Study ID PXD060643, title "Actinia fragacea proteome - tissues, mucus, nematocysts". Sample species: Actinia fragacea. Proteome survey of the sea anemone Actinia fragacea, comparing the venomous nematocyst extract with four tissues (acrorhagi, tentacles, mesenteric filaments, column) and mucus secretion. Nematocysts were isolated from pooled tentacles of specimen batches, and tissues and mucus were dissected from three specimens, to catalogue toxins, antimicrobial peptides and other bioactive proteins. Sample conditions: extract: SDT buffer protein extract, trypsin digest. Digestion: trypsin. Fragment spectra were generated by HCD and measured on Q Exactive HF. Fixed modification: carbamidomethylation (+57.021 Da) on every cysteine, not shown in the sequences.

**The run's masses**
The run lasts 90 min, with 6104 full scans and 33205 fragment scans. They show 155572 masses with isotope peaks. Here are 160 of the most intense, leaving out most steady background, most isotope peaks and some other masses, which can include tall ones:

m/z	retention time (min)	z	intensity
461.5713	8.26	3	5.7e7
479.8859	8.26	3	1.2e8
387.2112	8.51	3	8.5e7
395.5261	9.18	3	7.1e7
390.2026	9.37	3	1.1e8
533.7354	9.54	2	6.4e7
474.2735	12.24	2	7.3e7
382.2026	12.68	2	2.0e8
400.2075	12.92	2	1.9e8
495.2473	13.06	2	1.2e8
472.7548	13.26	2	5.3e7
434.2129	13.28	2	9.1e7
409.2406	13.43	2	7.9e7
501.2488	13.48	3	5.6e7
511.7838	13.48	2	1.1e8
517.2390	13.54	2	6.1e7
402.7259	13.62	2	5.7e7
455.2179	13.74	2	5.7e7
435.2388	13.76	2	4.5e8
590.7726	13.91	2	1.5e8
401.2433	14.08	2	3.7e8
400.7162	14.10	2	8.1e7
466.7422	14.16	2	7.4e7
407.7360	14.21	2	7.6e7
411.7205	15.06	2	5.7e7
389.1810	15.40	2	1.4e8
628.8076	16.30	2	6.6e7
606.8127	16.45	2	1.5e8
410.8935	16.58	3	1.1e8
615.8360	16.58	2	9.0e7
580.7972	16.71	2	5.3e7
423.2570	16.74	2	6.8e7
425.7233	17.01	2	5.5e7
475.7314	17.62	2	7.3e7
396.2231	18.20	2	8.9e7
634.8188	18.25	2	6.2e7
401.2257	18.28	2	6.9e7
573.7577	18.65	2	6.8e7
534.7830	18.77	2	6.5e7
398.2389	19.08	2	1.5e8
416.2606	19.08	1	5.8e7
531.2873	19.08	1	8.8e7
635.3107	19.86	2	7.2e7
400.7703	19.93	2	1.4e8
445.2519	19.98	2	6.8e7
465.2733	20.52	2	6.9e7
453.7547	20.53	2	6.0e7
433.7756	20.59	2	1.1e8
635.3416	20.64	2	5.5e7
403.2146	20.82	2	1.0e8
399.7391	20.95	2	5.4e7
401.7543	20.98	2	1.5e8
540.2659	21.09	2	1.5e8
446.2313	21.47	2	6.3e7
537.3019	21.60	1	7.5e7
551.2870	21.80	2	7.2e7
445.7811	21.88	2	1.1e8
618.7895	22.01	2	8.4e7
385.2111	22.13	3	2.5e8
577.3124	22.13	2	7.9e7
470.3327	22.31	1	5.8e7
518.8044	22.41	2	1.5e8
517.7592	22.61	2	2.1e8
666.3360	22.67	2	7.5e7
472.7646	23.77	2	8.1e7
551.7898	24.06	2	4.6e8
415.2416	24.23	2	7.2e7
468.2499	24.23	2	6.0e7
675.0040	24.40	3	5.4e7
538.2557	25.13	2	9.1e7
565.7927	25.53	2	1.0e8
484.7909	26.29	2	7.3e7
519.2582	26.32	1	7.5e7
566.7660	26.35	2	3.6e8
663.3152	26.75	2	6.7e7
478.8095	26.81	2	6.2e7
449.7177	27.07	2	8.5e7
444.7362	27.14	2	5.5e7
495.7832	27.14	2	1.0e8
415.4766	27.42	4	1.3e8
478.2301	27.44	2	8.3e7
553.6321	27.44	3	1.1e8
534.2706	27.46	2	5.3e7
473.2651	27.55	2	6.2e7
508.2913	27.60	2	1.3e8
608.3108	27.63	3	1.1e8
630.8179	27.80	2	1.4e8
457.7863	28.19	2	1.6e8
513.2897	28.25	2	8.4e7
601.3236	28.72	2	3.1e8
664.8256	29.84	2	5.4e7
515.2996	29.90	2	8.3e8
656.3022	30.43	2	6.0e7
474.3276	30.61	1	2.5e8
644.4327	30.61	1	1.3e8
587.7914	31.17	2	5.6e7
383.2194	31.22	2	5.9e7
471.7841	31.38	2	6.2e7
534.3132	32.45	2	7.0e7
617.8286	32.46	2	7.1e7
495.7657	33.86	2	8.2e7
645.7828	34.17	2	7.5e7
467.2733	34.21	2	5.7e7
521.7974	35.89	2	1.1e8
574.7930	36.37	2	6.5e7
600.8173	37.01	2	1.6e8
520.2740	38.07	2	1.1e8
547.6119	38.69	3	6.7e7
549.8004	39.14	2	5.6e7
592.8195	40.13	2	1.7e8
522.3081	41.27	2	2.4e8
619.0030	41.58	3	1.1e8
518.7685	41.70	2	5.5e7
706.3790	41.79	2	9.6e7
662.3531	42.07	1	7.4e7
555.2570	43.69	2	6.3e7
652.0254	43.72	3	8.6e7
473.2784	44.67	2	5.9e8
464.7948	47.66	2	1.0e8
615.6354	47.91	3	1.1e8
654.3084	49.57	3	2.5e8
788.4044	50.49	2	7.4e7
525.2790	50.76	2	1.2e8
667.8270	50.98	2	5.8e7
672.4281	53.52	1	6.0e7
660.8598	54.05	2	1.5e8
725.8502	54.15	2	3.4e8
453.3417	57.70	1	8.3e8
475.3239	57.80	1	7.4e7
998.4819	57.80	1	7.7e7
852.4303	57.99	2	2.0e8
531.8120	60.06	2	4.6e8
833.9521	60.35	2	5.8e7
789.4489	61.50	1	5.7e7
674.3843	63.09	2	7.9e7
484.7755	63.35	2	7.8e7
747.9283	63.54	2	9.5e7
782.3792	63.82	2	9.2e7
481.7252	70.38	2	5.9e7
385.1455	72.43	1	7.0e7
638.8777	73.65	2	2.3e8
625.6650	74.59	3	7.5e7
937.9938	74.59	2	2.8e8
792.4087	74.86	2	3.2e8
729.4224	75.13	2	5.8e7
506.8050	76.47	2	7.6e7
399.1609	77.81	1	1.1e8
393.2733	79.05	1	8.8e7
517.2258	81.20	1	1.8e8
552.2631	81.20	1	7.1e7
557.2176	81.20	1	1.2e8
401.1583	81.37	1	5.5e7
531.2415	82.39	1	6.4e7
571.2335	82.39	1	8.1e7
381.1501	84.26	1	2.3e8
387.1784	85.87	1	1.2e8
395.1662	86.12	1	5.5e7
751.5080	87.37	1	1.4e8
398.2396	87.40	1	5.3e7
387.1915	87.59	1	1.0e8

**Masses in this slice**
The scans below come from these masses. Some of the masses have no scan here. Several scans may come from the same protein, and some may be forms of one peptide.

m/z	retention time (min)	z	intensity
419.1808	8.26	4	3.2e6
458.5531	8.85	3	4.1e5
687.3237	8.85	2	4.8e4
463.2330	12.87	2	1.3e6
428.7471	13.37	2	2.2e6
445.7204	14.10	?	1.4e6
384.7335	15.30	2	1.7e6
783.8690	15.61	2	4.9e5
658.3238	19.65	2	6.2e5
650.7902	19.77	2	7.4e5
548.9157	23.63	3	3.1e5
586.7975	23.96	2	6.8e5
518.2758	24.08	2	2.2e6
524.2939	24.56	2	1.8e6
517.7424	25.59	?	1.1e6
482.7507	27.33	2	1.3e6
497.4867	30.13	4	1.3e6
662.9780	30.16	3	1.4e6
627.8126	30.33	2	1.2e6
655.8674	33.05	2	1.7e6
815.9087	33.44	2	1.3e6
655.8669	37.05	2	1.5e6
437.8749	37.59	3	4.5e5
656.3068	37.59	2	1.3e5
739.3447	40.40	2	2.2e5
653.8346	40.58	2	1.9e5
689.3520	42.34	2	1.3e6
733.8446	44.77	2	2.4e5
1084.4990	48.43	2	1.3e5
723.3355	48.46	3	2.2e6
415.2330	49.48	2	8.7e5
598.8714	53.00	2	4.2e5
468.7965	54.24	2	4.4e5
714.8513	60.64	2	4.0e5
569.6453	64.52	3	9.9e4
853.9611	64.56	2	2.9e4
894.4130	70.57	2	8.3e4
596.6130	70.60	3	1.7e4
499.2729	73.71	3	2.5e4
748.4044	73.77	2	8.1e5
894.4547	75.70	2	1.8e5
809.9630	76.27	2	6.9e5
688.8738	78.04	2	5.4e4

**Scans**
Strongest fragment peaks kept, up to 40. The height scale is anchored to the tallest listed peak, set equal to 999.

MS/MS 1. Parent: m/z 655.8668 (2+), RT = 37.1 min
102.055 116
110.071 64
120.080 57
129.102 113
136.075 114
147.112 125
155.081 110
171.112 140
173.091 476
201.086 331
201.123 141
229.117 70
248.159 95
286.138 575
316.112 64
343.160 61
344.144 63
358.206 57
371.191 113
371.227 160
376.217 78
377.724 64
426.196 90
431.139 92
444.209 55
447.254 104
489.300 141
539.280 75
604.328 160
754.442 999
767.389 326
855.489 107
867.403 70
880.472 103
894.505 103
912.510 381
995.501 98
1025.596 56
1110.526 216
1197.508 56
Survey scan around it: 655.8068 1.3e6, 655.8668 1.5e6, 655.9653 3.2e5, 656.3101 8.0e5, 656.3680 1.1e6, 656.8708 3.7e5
Proposed sequence: IGDIGTPPITQAK
Confidence: fairly confident
Peak labels: 129.102 is y1-H2O, 147.112 is y1, 171.112 is b2, 201.123 is y2-NH3, 229.117 is internal DI, 286.138 is b3, 343.160 is internal GDIG, 377.724 is y7(2+), 447.254 is y4, 539.280 is b6-H2O, 754.442 is y7, 855.489 is y8, 894.505 is y9-H2O, 912.510 is y9, 1025.596 is y10

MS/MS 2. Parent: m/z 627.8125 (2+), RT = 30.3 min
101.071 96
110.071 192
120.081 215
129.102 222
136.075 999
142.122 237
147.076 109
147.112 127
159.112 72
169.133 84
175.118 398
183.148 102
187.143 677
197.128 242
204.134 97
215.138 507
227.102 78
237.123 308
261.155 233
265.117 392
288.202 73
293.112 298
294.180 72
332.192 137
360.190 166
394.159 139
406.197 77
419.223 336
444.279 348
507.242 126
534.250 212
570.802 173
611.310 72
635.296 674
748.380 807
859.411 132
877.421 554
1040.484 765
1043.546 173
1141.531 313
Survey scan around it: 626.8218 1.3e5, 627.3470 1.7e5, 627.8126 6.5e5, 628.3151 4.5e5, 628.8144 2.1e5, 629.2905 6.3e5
Proposed sequence: ITYELTDSAGGK
Confidence: confident
Peak labels: 129.102 is y1-H2O, 136.075 is imm(Y), 147.112 is y1, 187.143 is a2, 197.128 is b2-H2O, 204.134 is y2, 215.138 is b2, 237.123 is internal TY-CO, 261.155 is y3, 265.117 is internal TY, 293.112 is internal YE, 332.192 is y4, 360.190 is b3-H2O, 394.159 is internal TYE, 406.197 is internal YEL, 419.223 is y5, 507.242 is b4, 534.250 is y6, 635.296 is y7, 748.380 is y8, 859.411 is y9-H2O, 877.421 is y9, 1040.484 is y10, 1141.531 is y11

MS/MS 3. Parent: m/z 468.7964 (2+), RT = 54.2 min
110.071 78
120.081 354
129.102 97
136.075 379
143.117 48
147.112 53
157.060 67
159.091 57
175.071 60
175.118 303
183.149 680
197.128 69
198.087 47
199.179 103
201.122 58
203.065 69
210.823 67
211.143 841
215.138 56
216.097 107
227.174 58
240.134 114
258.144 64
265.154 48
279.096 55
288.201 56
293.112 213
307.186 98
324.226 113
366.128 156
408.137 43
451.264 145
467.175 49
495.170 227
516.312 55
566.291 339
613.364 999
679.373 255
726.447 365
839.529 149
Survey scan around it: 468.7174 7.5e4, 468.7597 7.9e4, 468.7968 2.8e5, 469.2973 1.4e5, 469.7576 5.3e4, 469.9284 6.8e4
Proposed sequence: PLLPLIDR
Confidence: confident
Peak labels: 175.118 is y1, 183.149 is a2, 199.179 is internal LL-CO, 211.143 is b2, 227.174 is internal LL, 307.186 is y5(2+), 324.226 is b3, 516.312 is y4, 613.364 is y5, 726.447 is y6, 839.529 is y7

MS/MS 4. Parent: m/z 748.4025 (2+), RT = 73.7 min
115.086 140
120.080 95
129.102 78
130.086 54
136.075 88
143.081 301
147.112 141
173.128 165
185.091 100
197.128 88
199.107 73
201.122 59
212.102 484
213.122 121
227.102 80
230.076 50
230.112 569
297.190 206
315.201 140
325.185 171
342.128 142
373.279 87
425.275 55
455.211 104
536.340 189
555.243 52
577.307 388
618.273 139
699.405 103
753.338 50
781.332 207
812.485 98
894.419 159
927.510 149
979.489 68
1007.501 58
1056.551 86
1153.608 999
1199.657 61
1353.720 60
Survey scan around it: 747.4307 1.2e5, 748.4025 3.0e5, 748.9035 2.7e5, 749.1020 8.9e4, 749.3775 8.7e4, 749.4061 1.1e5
Proposed sequence: AASLPEDLYYLIK
Confidence: confident
Peak labels: 115.086 is a2, 129.102 is y1-H2O, 130.086 is y1-NH3, 136.075 is imm(Y), 143.081 is b2, 147.112 is y1, 173.128 is internal SL-CO, 199.107 is internal PE-CO, 201.122 is internal SL, 212.102 is b3-H2O, 227.102 is internal PE, 230.112 is b3, 325.185 is b4-H2O, 342.128 is internal PED, 373.279 is y3, 455.211 is internal LPED, 536.340 is y4, 555.243 is internal DLYY, 577.307 is y9(2+), 618.273 is internal PEDLY, 699.405 is y5, 781.332 is internal PEDLYY, 812.485 is y6, 927.510 is y7, 1056.551 is y8, 1153.608 is y9, 1353.720 is y11

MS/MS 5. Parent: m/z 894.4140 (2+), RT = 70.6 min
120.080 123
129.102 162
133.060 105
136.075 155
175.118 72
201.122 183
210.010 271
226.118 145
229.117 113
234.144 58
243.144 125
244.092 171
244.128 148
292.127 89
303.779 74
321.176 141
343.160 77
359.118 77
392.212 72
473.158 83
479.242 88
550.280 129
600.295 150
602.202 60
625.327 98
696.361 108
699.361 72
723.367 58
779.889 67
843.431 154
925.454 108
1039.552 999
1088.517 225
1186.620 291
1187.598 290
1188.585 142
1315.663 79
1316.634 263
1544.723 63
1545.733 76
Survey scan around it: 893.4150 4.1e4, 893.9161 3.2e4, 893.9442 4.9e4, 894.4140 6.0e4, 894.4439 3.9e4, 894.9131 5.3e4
Proposed sequence: DQNDEFPVFASSLYR
Confidence: confident
Peak labels: 120.080 is imm(F), 136.075 is imm(Y), 175.118 is y1, 201.122 is internal SL, 244.092 is b2, 359.118 is internal NDE, 473.158 is b4, 602.202 is b5, 625.327 is y5, 696.361 is y6, 843.431 is y7, 1039.552 is y9, 1186.620 is y10, 1315.663 is y11, 1544.723 is y13, 1545.733 is y13+i

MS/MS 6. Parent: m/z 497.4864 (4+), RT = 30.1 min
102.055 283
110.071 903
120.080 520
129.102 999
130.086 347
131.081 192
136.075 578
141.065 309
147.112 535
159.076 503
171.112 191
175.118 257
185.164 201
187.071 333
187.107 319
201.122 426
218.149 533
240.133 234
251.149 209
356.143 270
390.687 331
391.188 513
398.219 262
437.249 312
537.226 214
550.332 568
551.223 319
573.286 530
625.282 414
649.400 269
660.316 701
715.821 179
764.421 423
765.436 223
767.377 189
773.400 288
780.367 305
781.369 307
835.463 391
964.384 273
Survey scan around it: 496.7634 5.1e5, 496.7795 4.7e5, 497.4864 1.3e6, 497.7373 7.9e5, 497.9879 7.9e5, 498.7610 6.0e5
Proposed sequence: LGEEKEEFDHLSPEEAK
Confidence: confident
Peak labels: 102.055 is imm(E), 110.071 is imm(H), 120.080 is imm(F), 129.102 is y1-H2O, 130.086 is y1-NH3, 147.112 is y1, 171.112 is b2, 201.122 is y2-NH3, 218.149 is y2, 356.143 is internal PEE, 573.286 is y5, 625.282 is y16(3+), 660.316 is y6, 715.821 is y12(2+), 773.400 is y7

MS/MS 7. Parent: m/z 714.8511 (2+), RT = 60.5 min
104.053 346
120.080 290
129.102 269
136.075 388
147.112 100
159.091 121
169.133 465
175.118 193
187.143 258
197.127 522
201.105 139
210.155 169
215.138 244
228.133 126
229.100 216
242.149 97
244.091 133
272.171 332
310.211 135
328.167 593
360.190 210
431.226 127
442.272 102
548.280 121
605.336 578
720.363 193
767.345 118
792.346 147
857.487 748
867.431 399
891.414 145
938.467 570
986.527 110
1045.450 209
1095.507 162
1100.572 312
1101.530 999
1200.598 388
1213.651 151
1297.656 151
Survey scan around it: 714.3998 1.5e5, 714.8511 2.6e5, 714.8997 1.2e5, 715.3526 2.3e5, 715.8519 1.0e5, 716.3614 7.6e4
Proposed sequence: MPVYAFDYGIPR
Confidence: confident
Peak labels: 104.053 is imm(M), 120.080 is imm(F), 136.075 is imm(Y), 169.133 is internal PV-CO, 175.118 is y1, 197.127 is internal PV, 201.105 is a2, 229.100 is b2, 272.171 is y2, 328.167 is b3, 360.190 is internal PVY, 431.226 is internal PVYA, 442.272 is y4, 605.336 is y5, 720.363 is y6, 867.431 is y7, 938.467 is y8, 1101.530 is y9, 1200.598 is y10, 1297.656 is y11

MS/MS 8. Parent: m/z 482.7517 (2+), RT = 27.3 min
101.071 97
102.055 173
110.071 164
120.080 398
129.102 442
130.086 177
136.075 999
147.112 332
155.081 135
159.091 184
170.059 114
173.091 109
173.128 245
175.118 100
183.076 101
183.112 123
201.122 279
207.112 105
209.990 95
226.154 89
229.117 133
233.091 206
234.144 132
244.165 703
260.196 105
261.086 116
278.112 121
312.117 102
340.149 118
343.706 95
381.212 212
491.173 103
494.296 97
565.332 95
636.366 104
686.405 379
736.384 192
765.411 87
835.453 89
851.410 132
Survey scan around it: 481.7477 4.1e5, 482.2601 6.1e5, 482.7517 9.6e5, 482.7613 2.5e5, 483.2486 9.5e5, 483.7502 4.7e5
Proposed sequence: LDYETVPK
Confidence: fairly confident
Peak labels: 102.055 is imm(E), 129.102 is y1-H2O, 130.086 is y1-NH3, 136.075 is imm(Y), 147.112 is y1, 201.122 is a2, 226.154 is y2-H2O, 229.117 is b2, 244.165 is y2, 736.384 is y6, 851.410 is y7

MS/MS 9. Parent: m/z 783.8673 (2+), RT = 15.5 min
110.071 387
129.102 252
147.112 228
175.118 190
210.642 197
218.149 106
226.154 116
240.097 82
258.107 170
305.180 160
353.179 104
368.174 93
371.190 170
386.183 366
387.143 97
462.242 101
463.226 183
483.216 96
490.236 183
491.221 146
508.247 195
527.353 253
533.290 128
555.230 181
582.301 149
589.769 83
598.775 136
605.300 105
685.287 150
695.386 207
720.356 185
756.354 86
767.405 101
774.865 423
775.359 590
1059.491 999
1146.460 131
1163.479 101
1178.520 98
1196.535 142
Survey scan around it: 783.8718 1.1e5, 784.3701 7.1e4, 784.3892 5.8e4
Proposed sequence: unidentified

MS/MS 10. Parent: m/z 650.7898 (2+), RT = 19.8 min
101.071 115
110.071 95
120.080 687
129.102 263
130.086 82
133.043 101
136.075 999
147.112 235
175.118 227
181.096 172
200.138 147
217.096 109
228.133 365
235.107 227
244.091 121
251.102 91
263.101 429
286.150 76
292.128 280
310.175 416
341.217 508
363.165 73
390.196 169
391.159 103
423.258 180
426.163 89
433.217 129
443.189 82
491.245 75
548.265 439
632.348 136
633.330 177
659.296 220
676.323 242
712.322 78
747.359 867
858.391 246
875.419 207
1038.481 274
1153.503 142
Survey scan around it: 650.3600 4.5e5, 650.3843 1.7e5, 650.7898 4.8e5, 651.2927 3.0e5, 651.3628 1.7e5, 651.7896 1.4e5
Proposed sequence: FDYQAQGTGGEK
Confidence: confident
Peak labels: 101.071 is imm(Q), 120.080 is imm(F), 129.102 is y1-H2O, 130.086 is y1-NH3, 136.075 is imm(Y), 147.112 is y1, 235.107 is a2, 244.091 is internal GGE, 263.101 is b2, 292.128 is internal YQ, 363.165 is internal YQA, 390.196 is y4, 426.163 is b3, 491.245 is y5, 548.265 is y6, 659.296 is y7-NH3, 676.323 is y7, 747.359 is y8, 858.391 is y9-NH3, 875.419 is y9, 1038.481 is y10, 1153.503 is y11

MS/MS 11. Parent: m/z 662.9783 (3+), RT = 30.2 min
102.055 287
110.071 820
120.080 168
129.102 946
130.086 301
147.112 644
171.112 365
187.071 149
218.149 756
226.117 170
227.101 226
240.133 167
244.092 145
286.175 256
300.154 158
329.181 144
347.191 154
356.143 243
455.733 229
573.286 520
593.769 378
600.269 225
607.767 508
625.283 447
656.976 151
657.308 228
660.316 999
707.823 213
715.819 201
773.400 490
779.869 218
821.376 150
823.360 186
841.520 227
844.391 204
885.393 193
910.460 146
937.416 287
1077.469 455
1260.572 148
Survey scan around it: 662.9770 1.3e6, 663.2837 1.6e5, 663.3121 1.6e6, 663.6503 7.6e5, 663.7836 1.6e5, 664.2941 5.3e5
The same neutral mass as scan 6, at another charge and at about the same time. The peaks in common include scan 6's b2, y1, y2, y5, y6, y7, y12(2+) and y16(3+).
Proposed sequence: LGEEKEEFDHLSPEEAK
Confidence: confident
Peak labels: 102.055 is imm(E), 110.071 is imm(H), 120.080 is imm(F), 129.102 is y1-H2O, 130.086 is y1-NH3, 147.112 is y1, 171.112 is b2, 187.071 is internal GE, 218.149 is y2, 227.101 is internal PE, 300.154 is b3, 329.181 is y3-H2O, 347.191 is y3, 356.143 is internal PEE, 455.733 is y8(2+), 573.286 is y5, 607.767 is b10(2+), 625.283 is y16(3+), 656.976 is precursor-H2O(3+), 657.308 is precursor-NH3(3+), 660.316 is y6, 707.823 is b12(2+), 715.819 is y12(2+), 773.400 is y7, 779.869 is y13(2+), 844.391 is y14(2+), 885.393 is b15(2+), 910.460 is y8, 937.416 is y16(2+), 1077.469 is b9

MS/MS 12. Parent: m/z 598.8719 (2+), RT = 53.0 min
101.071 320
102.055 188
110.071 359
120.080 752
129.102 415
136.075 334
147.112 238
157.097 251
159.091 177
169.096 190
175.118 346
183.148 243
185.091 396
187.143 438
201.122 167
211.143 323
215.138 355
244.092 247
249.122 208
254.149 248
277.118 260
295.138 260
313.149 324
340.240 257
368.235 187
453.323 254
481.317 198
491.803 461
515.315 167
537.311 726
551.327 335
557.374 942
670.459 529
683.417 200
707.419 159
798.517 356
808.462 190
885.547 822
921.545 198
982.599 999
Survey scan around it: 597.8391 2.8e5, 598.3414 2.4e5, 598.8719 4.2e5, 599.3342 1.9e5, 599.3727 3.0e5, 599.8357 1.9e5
Proposed sequence: LTPSQIGVILR
Confidence: confident
Peak labels: 101.071 is imm(Q), 175.118 is y1, 187.143 is a2, 215.138 is b2, 295.138 is internal PSQ-H2O, 313.149 is internal PSQ, 491.803 is y9(2+), 557.374 is y5, 670.459 is y6, 798.517 is y7, 885.547 is y8, 982.599 is y9

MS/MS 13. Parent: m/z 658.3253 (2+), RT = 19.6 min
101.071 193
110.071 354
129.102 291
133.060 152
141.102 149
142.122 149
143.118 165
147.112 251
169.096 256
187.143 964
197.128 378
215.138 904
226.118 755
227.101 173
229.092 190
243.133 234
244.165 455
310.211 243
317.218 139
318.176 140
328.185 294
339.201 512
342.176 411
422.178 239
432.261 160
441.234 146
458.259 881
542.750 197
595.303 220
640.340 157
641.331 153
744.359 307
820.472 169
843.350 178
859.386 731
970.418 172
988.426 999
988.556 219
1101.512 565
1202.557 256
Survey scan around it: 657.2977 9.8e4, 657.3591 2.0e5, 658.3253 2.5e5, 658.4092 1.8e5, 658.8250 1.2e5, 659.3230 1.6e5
Proposed sequence: ITIEDSNNNAPK
Confidence: confident
Peak labels: 129.102 is y1-H2O, 141.102 is internal AP-CO, 147.112 is y1, 169.096 is internal AP, 187.143 is a2, 197.128 is b2-H2O, 215.138 is b2, 229.092 is internal NN, 243.133 is internal IE, 244.165 is y2, 310.211 is b3-H2O, 542.750 is y10-NH3(2+), 744.359 is y7, 859.386 is y8, 970.418 is y9-H2O, 988.426 is y9, 1101.512 is y10, 1202.557 is y11

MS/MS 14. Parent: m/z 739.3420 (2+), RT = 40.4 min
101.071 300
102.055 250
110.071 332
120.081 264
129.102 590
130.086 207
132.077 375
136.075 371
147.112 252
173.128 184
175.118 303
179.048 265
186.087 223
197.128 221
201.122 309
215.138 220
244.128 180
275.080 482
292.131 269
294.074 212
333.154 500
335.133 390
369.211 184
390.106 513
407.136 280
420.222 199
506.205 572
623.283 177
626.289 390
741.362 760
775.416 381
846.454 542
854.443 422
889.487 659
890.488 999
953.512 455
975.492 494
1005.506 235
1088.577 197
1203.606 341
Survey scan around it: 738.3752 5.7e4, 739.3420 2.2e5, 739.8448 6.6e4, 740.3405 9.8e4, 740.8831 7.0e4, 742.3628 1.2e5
Proposed sequence: NCDLEAGSEILEK
Confidence: confident
Peak labels: 102.055 is imm(E), 129.102 is y1-H2O, 130.086 is y1-NH3, 147.112 is y1, 275.080 is b2, 390.106 is b3, 775.416 is y7, 846.454 is y8, 975.492 is y9, 1088.577 is y10, 1203.606 is y11

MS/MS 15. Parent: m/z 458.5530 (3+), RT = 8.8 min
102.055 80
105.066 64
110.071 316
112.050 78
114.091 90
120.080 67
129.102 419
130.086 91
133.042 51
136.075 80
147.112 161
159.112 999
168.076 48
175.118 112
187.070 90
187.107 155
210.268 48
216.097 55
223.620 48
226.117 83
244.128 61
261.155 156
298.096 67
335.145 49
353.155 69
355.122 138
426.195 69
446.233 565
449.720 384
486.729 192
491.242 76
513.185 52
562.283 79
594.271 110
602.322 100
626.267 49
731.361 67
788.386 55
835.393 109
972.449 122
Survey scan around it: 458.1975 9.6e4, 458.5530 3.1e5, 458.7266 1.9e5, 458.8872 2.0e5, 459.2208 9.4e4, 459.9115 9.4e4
Proposed sequence: SVSQHCLATENK
Confidence: confident
Peak labels: 102.055 is imm(E), 110.071 is imm(H), 129.102 is y1-H2O, 130.086 is y1-NH3, 133.042 is imm(C(cam)), 147.112 is y1, 159.112 is a2, 187.107 is b2, 216.097 is internal SQ, 244.128 is y2-NH3, 261.155 is y2, 298.096 is internal HC, 335.145 is internal SQH-H2O, 353.155 is internal SQH, 486.729 is y8(2+), 491.242 is y4, 513.185 is internal SQHC, 562.283 is y5, 594.271 is y10(2+), 835.393 is y7, 972.449 is y8

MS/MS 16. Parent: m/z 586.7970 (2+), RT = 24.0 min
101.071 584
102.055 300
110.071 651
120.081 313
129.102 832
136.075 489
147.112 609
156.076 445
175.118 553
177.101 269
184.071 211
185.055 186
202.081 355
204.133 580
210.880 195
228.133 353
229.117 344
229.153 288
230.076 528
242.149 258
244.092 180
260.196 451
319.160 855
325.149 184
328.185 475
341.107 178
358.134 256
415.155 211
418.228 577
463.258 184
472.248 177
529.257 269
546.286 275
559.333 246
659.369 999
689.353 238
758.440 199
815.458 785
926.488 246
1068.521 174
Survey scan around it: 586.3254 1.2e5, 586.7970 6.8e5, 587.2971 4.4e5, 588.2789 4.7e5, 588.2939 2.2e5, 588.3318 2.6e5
Proposed sequence: NDQGVLQVN(+0.98)GK
Confidence: confident
Peak labels: 101.071 is imm(Q), 129.102 is y1-H2O, 147.112 is y1, 202.081 is a2, 204.133 is y2, 228.133 is internal QV, 230.076 is b2, 242.149 is internal LQ, 244.092 is internal DQ, 319.160 is y3, 341.107 is b3-NH3, 358.134 is b3, 415.155 is b4, 418.228 is y4, 529.257 is y5-NH3, 546.286 is y5, 659.369 is y6, 758.440 is y7, 815.458 is y8, 926.488 is y9-NH3

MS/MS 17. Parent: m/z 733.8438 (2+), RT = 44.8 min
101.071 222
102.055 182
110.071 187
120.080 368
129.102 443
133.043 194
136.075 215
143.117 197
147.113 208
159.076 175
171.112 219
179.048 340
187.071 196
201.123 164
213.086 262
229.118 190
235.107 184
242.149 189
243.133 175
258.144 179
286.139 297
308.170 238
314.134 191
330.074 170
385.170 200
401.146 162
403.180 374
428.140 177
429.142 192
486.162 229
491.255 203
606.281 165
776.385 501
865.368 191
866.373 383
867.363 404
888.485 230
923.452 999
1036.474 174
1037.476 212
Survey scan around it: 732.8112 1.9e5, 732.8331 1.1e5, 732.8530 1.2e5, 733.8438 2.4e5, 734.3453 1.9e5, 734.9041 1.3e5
Proposed sequence: SGADNVFGLDATSGR
Confidence: fairly confident
Peak labels: 120.080 is imm(F), 286.139 is internal GLD, 428.140 is b5-NH3, 491.255 is y5, 606.281 is y6, 776.385 is y8, 923.452 is y9

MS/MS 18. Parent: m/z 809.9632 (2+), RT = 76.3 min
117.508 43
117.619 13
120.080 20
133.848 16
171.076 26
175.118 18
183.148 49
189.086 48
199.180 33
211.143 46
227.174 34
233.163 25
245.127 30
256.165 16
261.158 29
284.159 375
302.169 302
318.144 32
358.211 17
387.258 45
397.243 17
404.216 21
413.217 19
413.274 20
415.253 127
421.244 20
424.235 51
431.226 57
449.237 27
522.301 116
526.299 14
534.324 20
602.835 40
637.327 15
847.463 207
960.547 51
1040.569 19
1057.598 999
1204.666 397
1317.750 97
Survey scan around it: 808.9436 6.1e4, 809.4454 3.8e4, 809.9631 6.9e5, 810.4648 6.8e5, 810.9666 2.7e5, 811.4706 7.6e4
Proposed sequence: STIIFPLPIDFISR
Confidence: confident
Peak labels: 120.080 is imm(F), 171.076 is b2-H2O, 175.118 is y1, 183.148 is internal PL-CO, 189.086 is b2, 199.180 is internal II-CO, 211.143 is internal PL, 227.174 is internal II, 233.163 is internal IF-CO, 245.127 is internal FP, 261.158 is internal IF, 284.159 is b3-H2O, 302.169 is b3, 358.211 is y3-NH3, 387.258 is a4, 397.243 is b4-H2O, 415.253 is b4, 424.235 is y7(2+), 522.301 is y4, 602.835 is y10(2+), 637.327 is y5, 847.463 is y7, 960.547 is y8, 1040.569 is y9-NH3, 1057.598 is y9, 1204.666 is y10, 1317.750 is y11

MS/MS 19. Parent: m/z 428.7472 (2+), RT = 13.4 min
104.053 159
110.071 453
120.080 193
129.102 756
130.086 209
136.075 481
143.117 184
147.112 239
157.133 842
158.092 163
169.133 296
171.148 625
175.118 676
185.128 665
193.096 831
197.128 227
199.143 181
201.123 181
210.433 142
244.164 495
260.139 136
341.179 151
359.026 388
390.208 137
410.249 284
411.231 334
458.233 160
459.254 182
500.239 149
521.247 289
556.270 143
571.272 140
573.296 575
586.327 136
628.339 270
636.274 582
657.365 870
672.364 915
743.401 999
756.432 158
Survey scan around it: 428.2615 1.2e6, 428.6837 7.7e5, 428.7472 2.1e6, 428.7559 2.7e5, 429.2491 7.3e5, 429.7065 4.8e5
Proposed sequence: IAVNTNPK
Confidence: confident
Peak labels: 129.102 is y1-H2O, 130.086 is y1-NH3, 147.112 is y1, 157.133 is a2, 185.128 is b2, 244.164 is y2, 341.179 is y3-NH3, 459.254 is y4, 556.270 is y5-NH3, 573.296 is y5, 672.364 is y6, 743.401 is y7

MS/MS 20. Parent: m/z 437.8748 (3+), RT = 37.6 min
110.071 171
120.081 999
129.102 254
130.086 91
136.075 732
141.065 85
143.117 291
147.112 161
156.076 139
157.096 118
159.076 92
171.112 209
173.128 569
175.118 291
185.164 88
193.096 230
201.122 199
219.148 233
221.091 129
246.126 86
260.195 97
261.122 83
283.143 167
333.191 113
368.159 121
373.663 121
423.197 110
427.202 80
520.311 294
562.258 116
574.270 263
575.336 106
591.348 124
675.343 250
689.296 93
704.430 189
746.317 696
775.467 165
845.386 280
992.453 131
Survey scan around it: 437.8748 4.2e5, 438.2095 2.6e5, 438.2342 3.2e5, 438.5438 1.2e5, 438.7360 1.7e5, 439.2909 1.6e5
Proposed sequence: VGYFVGDFHDR
Confidence: confident
Peak labels: 110.071 is imm(H), 120.081 is imm(F), 129.102 is a2, 136.075 is imm(Y), 157.096 is b2, 175.118 is y1, 193.096 is internal GY-CO, 221.091 is internal GY, 368.159 is internal GYF, 373.663 is y6(2+), 423.197 is y7(2+), 427.202 is y3, 574.270 is y4, 689.296 is y5, 746.317 is y6, 845.386 is y7, 992.453 is y8

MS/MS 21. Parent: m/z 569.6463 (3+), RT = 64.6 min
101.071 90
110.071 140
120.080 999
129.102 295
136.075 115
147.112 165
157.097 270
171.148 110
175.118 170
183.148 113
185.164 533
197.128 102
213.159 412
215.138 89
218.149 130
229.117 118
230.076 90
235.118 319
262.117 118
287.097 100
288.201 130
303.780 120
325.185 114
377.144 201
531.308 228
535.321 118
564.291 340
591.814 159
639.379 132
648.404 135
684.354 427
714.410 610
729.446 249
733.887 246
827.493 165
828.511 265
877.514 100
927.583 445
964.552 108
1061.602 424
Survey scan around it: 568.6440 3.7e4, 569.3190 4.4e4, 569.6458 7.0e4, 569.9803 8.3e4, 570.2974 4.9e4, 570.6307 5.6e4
Proposed sequence: VGNDFLPHLPSLEIR
Confidence: confident
Peak labels: 110.071 is imm(H), 120.080 is imm(F), 129.102 is a2, 157.097 is b2, 175.118 is y1, 287.097 is internal GND, 288.201 is y2, 377.144 is internal NDF, 531.308 is y9(2+), 714.410 is y6, 827.493 is y7, 964.552 is y8, 1061.602 is y9

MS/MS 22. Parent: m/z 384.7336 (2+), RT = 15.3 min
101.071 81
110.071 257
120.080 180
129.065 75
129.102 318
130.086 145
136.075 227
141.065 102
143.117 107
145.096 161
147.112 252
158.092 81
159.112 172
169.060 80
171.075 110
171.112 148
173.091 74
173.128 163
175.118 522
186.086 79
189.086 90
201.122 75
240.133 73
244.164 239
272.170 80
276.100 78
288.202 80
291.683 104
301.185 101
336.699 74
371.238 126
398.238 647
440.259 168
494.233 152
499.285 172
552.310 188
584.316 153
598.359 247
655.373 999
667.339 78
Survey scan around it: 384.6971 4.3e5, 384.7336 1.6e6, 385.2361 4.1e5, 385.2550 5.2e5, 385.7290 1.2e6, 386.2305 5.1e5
Proposed sequence: IGVTPGPK
Confidence: confident
Peak labels: 129.102 is y1-H2O, 130.086 is y1-NH3, 143.117 is a2, 147.112 is y1, 171.112 is b2, 173.128 is internal VT-CO, 201.122 is internal VT, 244.164 is y2, 301.185 is y3, 398.238 is y4, 499.285 is y5, 598.359 is y6, 655.373 is y7

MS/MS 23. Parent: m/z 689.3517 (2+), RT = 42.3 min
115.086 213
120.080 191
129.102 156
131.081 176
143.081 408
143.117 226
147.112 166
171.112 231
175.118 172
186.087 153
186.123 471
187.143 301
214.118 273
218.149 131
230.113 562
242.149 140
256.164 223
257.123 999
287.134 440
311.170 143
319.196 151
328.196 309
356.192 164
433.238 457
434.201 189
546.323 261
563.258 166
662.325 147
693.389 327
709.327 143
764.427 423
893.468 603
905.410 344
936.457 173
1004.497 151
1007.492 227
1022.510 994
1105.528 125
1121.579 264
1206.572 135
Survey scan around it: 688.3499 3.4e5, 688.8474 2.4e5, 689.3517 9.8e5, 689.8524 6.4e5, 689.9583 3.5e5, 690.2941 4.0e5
Proposed sequence: AANVEEAFINTAK
Confidence: confident
Peak labels: 115.086 is a2, 120.080 is imm(F), 129.102 is y1-H2O, 143.081 is b2, 147.112 is y1, 186.087 is internal AN, 186.123 is internal NV-CO, 214.118 is internal NV, 218.149 is y2, 257.123 is b3, 287.134 is internal NTA, 319.196 is y3, 328.196 is a4, 356.192 is b4, 433.238 is y4, 546.323 is y5, 693.389 is y6, 764.427 is y7, 893.468 is y8, 1004.497 is y9-H2O, 1022.510 is y9, 1121.579 is y10

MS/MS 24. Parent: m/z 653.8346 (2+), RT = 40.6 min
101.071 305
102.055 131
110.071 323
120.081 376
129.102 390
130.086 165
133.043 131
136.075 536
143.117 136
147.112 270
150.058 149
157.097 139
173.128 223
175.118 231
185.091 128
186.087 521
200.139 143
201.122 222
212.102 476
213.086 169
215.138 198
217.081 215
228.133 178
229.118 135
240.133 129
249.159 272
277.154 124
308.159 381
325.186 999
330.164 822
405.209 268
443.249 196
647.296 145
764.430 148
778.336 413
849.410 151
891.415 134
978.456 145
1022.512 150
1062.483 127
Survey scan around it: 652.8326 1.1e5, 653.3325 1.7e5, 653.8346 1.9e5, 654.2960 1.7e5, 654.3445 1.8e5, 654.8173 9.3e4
Against scan 23, this peptide measures about 71.03 Da lighter. Shared peaks include scan 23's y1, y7 and y9. Shifted by that mass: that scan's b3 to 186.087 (b2 here).
Proposed sequence: ANVEEAFINTAK
Confidence: leaning
Peak labels: 102.055 is imm(E), 120.081 is imm(F), 129.102 is y1-H2O, 130.086 is y1-NH3, 147.112 is y1, 186.087 is b2, 200.139 is y2-H2O, 201.122 is y2-NH3, 764.430 is y7, 1022.512 is y9

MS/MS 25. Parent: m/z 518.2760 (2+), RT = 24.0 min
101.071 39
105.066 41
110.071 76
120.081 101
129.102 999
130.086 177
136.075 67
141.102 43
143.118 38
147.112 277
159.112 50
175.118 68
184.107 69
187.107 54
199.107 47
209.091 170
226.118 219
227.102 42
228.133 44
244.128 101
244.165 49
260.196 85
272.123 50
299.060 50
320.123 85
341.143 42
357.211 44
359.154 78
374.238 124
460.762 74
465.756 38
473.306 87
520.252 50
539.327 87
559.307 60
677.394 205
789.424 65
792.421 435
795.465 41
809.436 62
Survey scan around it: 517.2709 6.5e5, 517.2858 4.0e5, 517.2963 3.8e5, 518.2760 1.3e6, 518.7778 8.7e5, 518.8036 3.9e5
Proposed sequence: DKDGFVNLK
Confidence: confident
Peak labels: 120.081 is imm(F), 129.102 is y1-H2O, 130.086 is y1-NH3, 147.112 is y1, 226.118 is b2-H2O, 227.102 is b2-NH3, 228.133 is internal NL, 244.128 is b2, 260.196 is y2, 320.123 is internal DGF, 341.143 is b3-H2O, 357.211 is y3-NH3, 359.154 is b3, 374.238 is y3, 460.762 is y8(2+), 473.306 is y4, 677.394 is y6, 792.421 is y7

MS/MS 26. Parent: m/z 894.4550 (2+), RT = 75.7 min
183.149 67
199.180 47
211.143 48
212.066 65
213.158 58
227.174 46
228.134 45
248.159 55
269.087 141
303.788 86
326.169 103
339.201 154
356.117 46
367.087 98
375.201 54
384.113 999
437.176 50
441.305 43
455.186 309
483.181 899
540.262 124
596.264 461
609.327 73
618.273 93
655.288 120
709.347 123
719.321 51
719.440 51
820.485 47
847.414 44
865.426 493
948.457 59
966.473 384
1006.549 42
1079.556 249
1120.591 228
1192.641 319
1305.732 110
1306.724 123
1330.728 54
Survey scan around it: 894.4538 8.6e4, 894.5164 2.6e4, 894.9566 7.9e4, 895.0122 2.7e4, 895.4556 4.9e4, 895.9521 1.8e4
Proposed sequence: N(-17.03)NGDVILLTPLDYETK
Confidence: doubtful
Also possible: NN(-17.03)GDVILLTPLDYETK - doubtful
Peak labels (best match): 183.149 is internal PL-CO, 199.180 is internal IL-CO, 211.143 is internal PL, 212.066 is b2, 213.158 is internal VI, 227.174 is internal IL, 248.159 is y2, 269.087 is b3, 326.169 is internal PLD, 356.117 is a4, 367.087 is b4-NH3, 384.113 is b4, 441.305 is internal ILLT, 455.186 is a5, 483.181 is b5, 540.262 is y4, 596.264 is b6, 618.273 is internal PLDYE, 655.288 is y5, 709.347 is b7, 719.321 is internal PLDYET, 847.414 is y7-H2O, 865.426 is y7, 948.457 is y8-H2O, 966.473 is y8, 1079.556 is y9, 1192.641 is y10, 1305.732 is y11, 1306.724 is y11+i

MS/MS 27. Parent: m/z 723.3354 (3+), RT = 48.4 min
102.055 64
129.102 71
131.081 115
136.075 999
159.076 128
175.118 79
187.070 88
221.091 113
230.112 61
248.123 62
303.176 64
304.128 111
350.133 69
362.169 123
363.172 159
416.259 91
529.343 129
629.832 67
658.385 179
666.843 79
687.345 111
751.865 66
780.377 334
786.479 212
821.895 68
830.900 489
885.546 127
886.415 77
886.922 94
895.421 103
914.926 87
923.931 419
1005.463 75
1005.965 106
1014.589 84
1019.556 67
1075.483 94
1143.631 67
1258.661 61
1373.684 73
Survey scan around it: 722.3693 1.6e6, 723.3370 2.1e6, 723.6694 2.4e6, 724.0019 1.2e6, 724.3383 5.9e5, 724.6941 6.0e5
Proposed sequence: GTYGETGEDDEEVKELLQR
Confidence: confident
Peak labels: 102.055 is imm(E), 131.081 is a2, 136.075 is imm(Y), 159.076 is b2, 175.118 is y1, 187.070 is internal GE, 221.091 is internal YG, 303.176 is y2, 304.128 is b3-H2O, 350.133 is internal YGE, 416.259 is y3, 529.343 is y4, 629.832 is y10(2+), 658.385 is y5, 687.345 is y11(2+), 751.865 is y12(2+), 780.377 is y13(2+), 786.479 is y6, 821.895 is y14-H2O(2+), 830.900 is y14(2+), 885.546 is y7, 886.415 is y15-H2O(2+), 886.922 is y15-H2O(2+)+i, 895.421 is y15(2+), 914.926 is y16-H2O(2+), 923.931 is y16(2+), 1005.463 is y17(2+), 1005.965 is y17(2+)+i, 1014.589 is y8, 1143.631 is y9, 1258.661 is y10, 1373.684 is y11

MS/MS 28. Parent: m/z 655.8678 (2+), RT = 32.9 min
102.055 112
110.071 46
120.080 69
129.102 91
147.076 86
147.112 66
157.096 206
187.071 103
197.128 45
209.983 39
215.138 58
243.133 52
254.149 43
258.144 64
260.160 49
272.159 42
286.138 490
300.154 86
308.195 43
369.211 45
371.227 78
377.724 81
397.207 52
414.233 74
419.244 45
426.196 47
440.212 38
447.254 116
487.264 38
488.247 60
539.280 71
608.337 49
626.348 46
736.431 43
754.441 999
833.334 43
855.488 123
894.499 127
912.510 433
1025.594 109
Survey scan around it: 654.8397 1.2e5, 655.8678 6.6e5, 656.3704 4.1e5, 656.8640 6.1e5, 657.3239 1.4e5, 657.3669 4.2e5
Proposed sequence: VGEIGTPPITQAK
Confidence: leaning
Also possible: IGDIGTPPITQAK - doubtful
Peak labels (best match): 102.055 is imm(E), 129.102 is a2, 147.112 is y1, 157.096 is b2, 187.071 is internal GE, 197.128 is internal IT-H2O, 215.138 is internal IT, 243.133 is internal EI, 254.149 is internal IGT-H2O, 258.144 is a3, 272.159 is internal IGT, 286.138 is b3, 300.154 is internal GEI, 308.195 is internal PPI, 369.211 is y7-NH3(2+), 377.724 is y7(2+), 414.233 is internal ITQA, 419.244 is y8-H2O(2+), 447.254 is y4, 539.280 is b6-H2O, 608.337 is internal PPITQA, 736.431 is y7-H2O, 754.441 is y7, 855.488 is y8, 894.499 is y9-H2O, 912.510 is y9, 1025.594 is y10

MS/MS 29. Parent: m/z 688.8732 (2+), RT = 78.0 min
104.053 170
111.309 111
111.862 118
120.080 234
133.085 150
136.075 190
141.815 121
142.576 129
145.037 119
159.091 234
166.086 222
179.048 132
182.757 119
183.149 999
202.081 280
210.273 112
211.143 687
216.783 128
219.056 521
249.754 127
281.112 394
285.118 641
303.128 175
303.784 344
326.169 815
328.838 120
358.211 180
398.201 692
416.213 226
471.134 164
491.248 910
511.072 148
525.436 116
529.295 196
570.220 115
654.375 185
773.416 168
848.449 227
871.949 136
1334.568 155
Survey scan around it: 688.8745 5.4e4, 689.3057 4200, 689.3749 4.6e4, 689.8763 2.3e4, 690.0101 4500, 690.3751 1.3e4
Proposed sequence: NSTIIFPLPIDF
Confidence: confident
Peak labels: 120.080 is imm(F), 166.086 is y1, 202.081 is b2, 281.112 is y2, 285.118 is b3-H2O, 303.128 is b3, 326.169 is internal PID, 358.211 is internal IFP, 398.201 is b4-H2O, 416.213 is b4, 491.248 is y4, 529.295 is b5, 773.416 is b7, 848.449 is y7

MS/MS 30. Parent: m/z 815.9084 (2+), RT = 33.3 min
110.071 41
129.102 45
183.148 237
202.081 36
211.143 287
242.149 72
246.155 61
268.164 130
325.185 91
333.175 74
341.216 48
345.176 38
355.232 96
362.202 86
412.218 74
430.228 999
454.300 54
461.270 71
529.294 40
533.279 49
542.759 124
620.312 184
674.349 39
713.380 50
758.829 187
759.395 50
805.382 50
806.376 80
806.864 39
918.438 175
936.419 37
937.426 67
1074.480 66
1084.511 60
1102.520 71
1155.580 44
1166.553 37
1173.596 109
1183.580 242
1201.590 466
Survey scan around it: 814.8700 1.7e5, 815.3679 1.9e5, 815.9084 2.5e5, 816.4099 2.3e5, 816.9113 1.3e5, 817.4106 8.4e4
Proposed sequence: LGPQHSPSNPSVPLGGS
Confidence: fairly confident
Peak labels: 110.071 is imm(H), 183.148 is internal PL-CO, 202.081 is y3-H2O, 211.143 is internal PL, 268.164 is b3, 325.185 is internal PLGG, 333.175 is y4, 412.218 is y5-H2O, 430.228 is y5, 529.294 is y6, 533.279 is b5, 542.759 is b11-H2O(2+), 620.312 is b6, 713.380 is y8, 918.438 is b9, 1084.511 is b11-H2O, 1102.520 is b11, 1173.596 is a12, 1183.580 is b12-H2O, 1201.590 is b12

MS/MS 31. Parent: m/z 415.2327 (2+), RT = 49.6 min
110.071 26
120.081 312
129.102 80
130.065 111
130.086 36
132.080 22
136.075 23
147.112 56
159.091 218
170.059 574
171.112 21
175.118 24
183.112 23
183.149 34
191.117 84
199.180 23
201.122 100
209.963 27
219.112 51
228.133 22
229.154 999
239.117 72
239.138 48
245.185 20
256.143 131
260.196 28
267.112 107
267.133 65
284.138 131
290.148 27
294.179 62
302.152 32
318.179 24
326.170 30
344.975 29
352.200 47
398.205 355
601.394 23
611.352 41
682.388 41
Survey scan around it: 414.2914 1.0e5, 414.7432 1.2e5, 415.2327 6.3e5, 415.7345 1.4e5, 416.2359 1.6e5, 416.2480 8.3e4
Proposed sequence: FAAFVFK
Confidence: fairly confident
Peak labels: 120.081 is imm(F), 129.102 is y1-H2O, 130.086 is y1-NH3, 147.112 is y1, 191.117 is a2, 219.112 is b2, 290.148 is b3, 294.179 is y2, 611.352 is y5, 682.388 is y6

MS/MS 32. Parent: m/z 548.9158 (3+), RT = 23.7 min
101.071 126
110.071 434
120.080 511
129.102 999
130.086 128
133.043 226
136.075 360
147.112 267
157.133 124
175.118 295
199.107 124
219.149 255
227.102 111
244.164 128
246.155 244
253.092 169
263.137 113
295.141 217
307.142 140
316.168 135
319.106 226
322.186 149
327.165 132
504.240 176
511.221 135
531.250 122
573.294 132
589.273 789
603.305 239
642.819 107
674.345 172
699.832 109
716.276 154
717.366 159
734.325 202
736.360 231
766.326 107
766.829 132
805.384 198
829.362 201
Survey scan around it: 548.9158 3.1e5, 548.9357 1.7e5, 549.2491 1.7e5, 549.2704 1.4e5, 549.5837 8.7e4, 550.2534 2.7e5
Proposed sequence: LPETDHM(+15.99)MAVEEAR
Confidence: fairly confident
Also possible: LP(+15.99)ETDHMMAVEEAR - doubtful
Peak labels (best match): 110.071 is imm(H), 175.118 is y1, 246.155 is y2, 504.240 is y4, 511.221 is y13(3+), 603.305 is y5, 674.345 is y6, 734.325 is y13-CH4SO(2+), 766.326 is y13(2+), 766.829 is y13(2+)+i, 805.384 is y7

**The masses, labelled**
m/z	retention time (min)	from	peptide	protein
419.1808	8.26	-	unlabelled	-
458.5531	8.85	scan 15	SVSQHCLATENK	Myosin-2 essential light chain-like (A0A6P8HQL0)
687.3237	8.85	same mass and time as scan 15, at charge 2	SVSQHCLATENK	Myosin-2 essential light chain-like (A0A6P8HQL0)
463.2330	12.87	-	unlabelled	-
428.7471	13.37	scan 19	IAVNTNPK	Protocadherin-like protein (A0A6P8IZC5)
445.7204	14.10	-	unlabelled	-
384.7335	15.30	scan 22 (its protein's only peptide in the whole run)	IGVTPGPK	Glutamate-rich protein 3-like isoform X1 (A0A6P8I702) (rests on one peptide)
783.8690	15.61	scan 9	unlabelled	-
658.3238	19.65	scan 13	ITIEDSNNNAPK	Protocadherin-like protein (A0A6P8IZC5)
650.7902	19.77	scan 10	FDYQAQGTGGEK	Arp2/3 complex 34 kDa subunit (A0A6P8J5R1)
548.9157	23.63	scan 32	LPETDHM(+15.99)MAVEEAR (site uncertain)	Reticulocalbin-3 (A0A6P8HQ76)
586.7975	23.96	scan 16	NDQGVLQVN(+0.98)GK	Protocadherin-like protein (A0A6P8IZC5)
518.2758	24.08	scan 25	DKDGFVNLK	Reticulocalbin-3 (A0A6P8HQ76)
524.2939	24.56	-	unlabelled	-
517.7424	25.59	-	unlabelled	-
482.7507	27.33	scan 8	LDYETVPK	Protocadherin-like protein (A0A6P8IZC5)
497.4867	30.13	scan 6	LGEEKEEFDHLSPEEAK	Reticulocalbin-3 (A0A6P8HQ76)
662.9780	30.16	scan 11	LGEEKEEFDHLSPEEAK	Reticulocalbin-3 (A0A6P8HQ76)
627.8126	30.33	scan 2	ITYELTDSAGGK	Protocadherin-like protein (A0A6P8IZC5)
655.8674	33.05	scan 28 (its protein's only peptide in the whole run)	VGEIGTPPITQAK (uncertain)	Uncharacterized protein LOC116290858 (A0A6P8HMF3), if the peptide is right (rests on one peptide)
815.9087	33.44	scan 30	LGPQHSPSNPSVPLGGS	Ras-related protein Rab-2 (A0A6P8ID22)
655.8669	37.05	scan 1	IGDIGTPPITQAK	-
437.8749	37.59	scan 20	VGYFVGDFHDR	Protocadherin-like protein (A0A6P8IZC5)
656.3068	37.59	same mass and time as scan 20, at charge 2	VGYFVGDFHDR	Protocadherin-like protein (A0A6P8IZC5)
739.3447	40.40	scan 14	NCDLEAGSEILEK	Dysbindin-like (A0A6P8HR44)
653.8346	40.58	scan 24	ANVEEAFINTAK (uncertain)	Ras-related protein Rab-2 (A0A6P8ID22), if the peptide is right
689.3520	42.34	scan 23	AANVEEAFINTAK	Ras-related protein Rab-2 (A0A6P8ID22)
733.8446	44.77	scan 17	SGADNVFGLDATSGR	Protocadherin-like protein (A0A6P8IZC5)
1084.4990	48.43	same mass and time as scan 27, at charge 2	GTYGETGEDDEEVKELLQR	Reticulocalbin-3 (A0A6P8HQ76)
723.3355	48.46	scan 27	GTYGETGEDDEEVKELLQR	Reticulocalbin-3 (A0A6P8HQ76)
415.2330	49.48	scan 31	FAAFVFK	Neuronal calcium sensor 1-like (A0A6P8I2W5)
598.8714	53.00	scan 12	LTPSQIGVILR	Small ribosomal subunit protein uS15 (A0A6P8I7U3)
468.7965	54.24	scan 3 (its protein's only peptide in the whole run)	PLLPLIDR	N-acylethanolamine-hydrolyzing acid amidase (A0A6P8I7U0) (rests on one peptide)
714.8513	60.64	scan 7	MPVYAFDYGIPR	Protocadherin-like protein (A0A6P8IZC5)
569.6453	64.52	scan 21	VGNDFLPHLPSLEIR	5'-3' exoribonuclease (A0A6P8IZS9)
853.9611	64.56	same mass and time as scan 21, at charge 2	VGNDFLPHLPSLEIR	5'-3' exoribonuclease (A0A6P8IZS9)
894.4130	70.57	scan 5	DQNDEFPVFASSLYR	Protocadherin-like protein (A0A6P8IZC5)
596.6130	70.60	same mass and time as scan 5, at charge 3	DQNDEFPVFASSLYR	Protocadherin-like protein (A0A6P8IZC5)
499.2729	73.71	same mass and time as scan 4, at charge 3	AASLPEDLYYLIK	Small ribosomal subunit protein uS15 (A0A6P8I7U3)
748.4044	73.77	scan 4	AASLPEDLYYLIK	Small ribosomal subunit protein uS15 (A0A6P8I7U3)
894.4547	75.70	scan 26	N(-17.03)NGDVILLTPLDYETK (only a guess)	Protocadherin-like protein (A0A6P8IZC5), if the peptide is right
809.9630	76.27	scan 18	STIIFPLPIDFISR	Mechanosensory protein 2-like (A0A6P8IU55)
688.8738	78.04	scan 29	NSTIIFPLPIDF	Mechanosensory protein 2-like (A0A6P8IU55)

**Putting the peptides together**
- Scans 2, 5, 7, 8, 13, 16, 17, 19 and 20: 9 peptides of Protocadherin-like protein (LOC116305383, A0A6P8IZC5, Actinia tenebrosa). These scans cover residues 235-246, 708-722, 1393-1407, 1881-1892, 2482-2489, 2705-2723, 2900-2911 and 3419-3429 of its 4373 residues. Scan 26 may belong here too.
- Scans 4 and 12: 2 peptides of Small ribosomal subunit protein uS15 (LOC116299558, A0A6P8I7U3, Actinia tenebrosa). These scans cover residues 45-55 and 81-93 of its 151 residues.
- Scans 6, 11, 25, 27 and 32: 4 peptides of Reticulocalbin-3 (LOC116294961, A0A6P8HQ76, Actinia tenebrosa). These scans cover residues 55-71, 133-151, 199-207 and 254-267 of its 310 residues.
- Scans 18 and 29: 2 peptides of Mechanosensory protein 2-like (LOC116304173, A0A6P8IU55, Actinia tenebrosa). These scans cover residues 259-273 of its 279 residues.
- Scans 23 and 30: 2 peptides of Ras-related protein Rab-2 (LOC116298756, A0A6P8ID22, Actinia tenebrosa). These scans cover residues 153-165 and 187-203 of its 212 residues. Scan 24 may belong here too.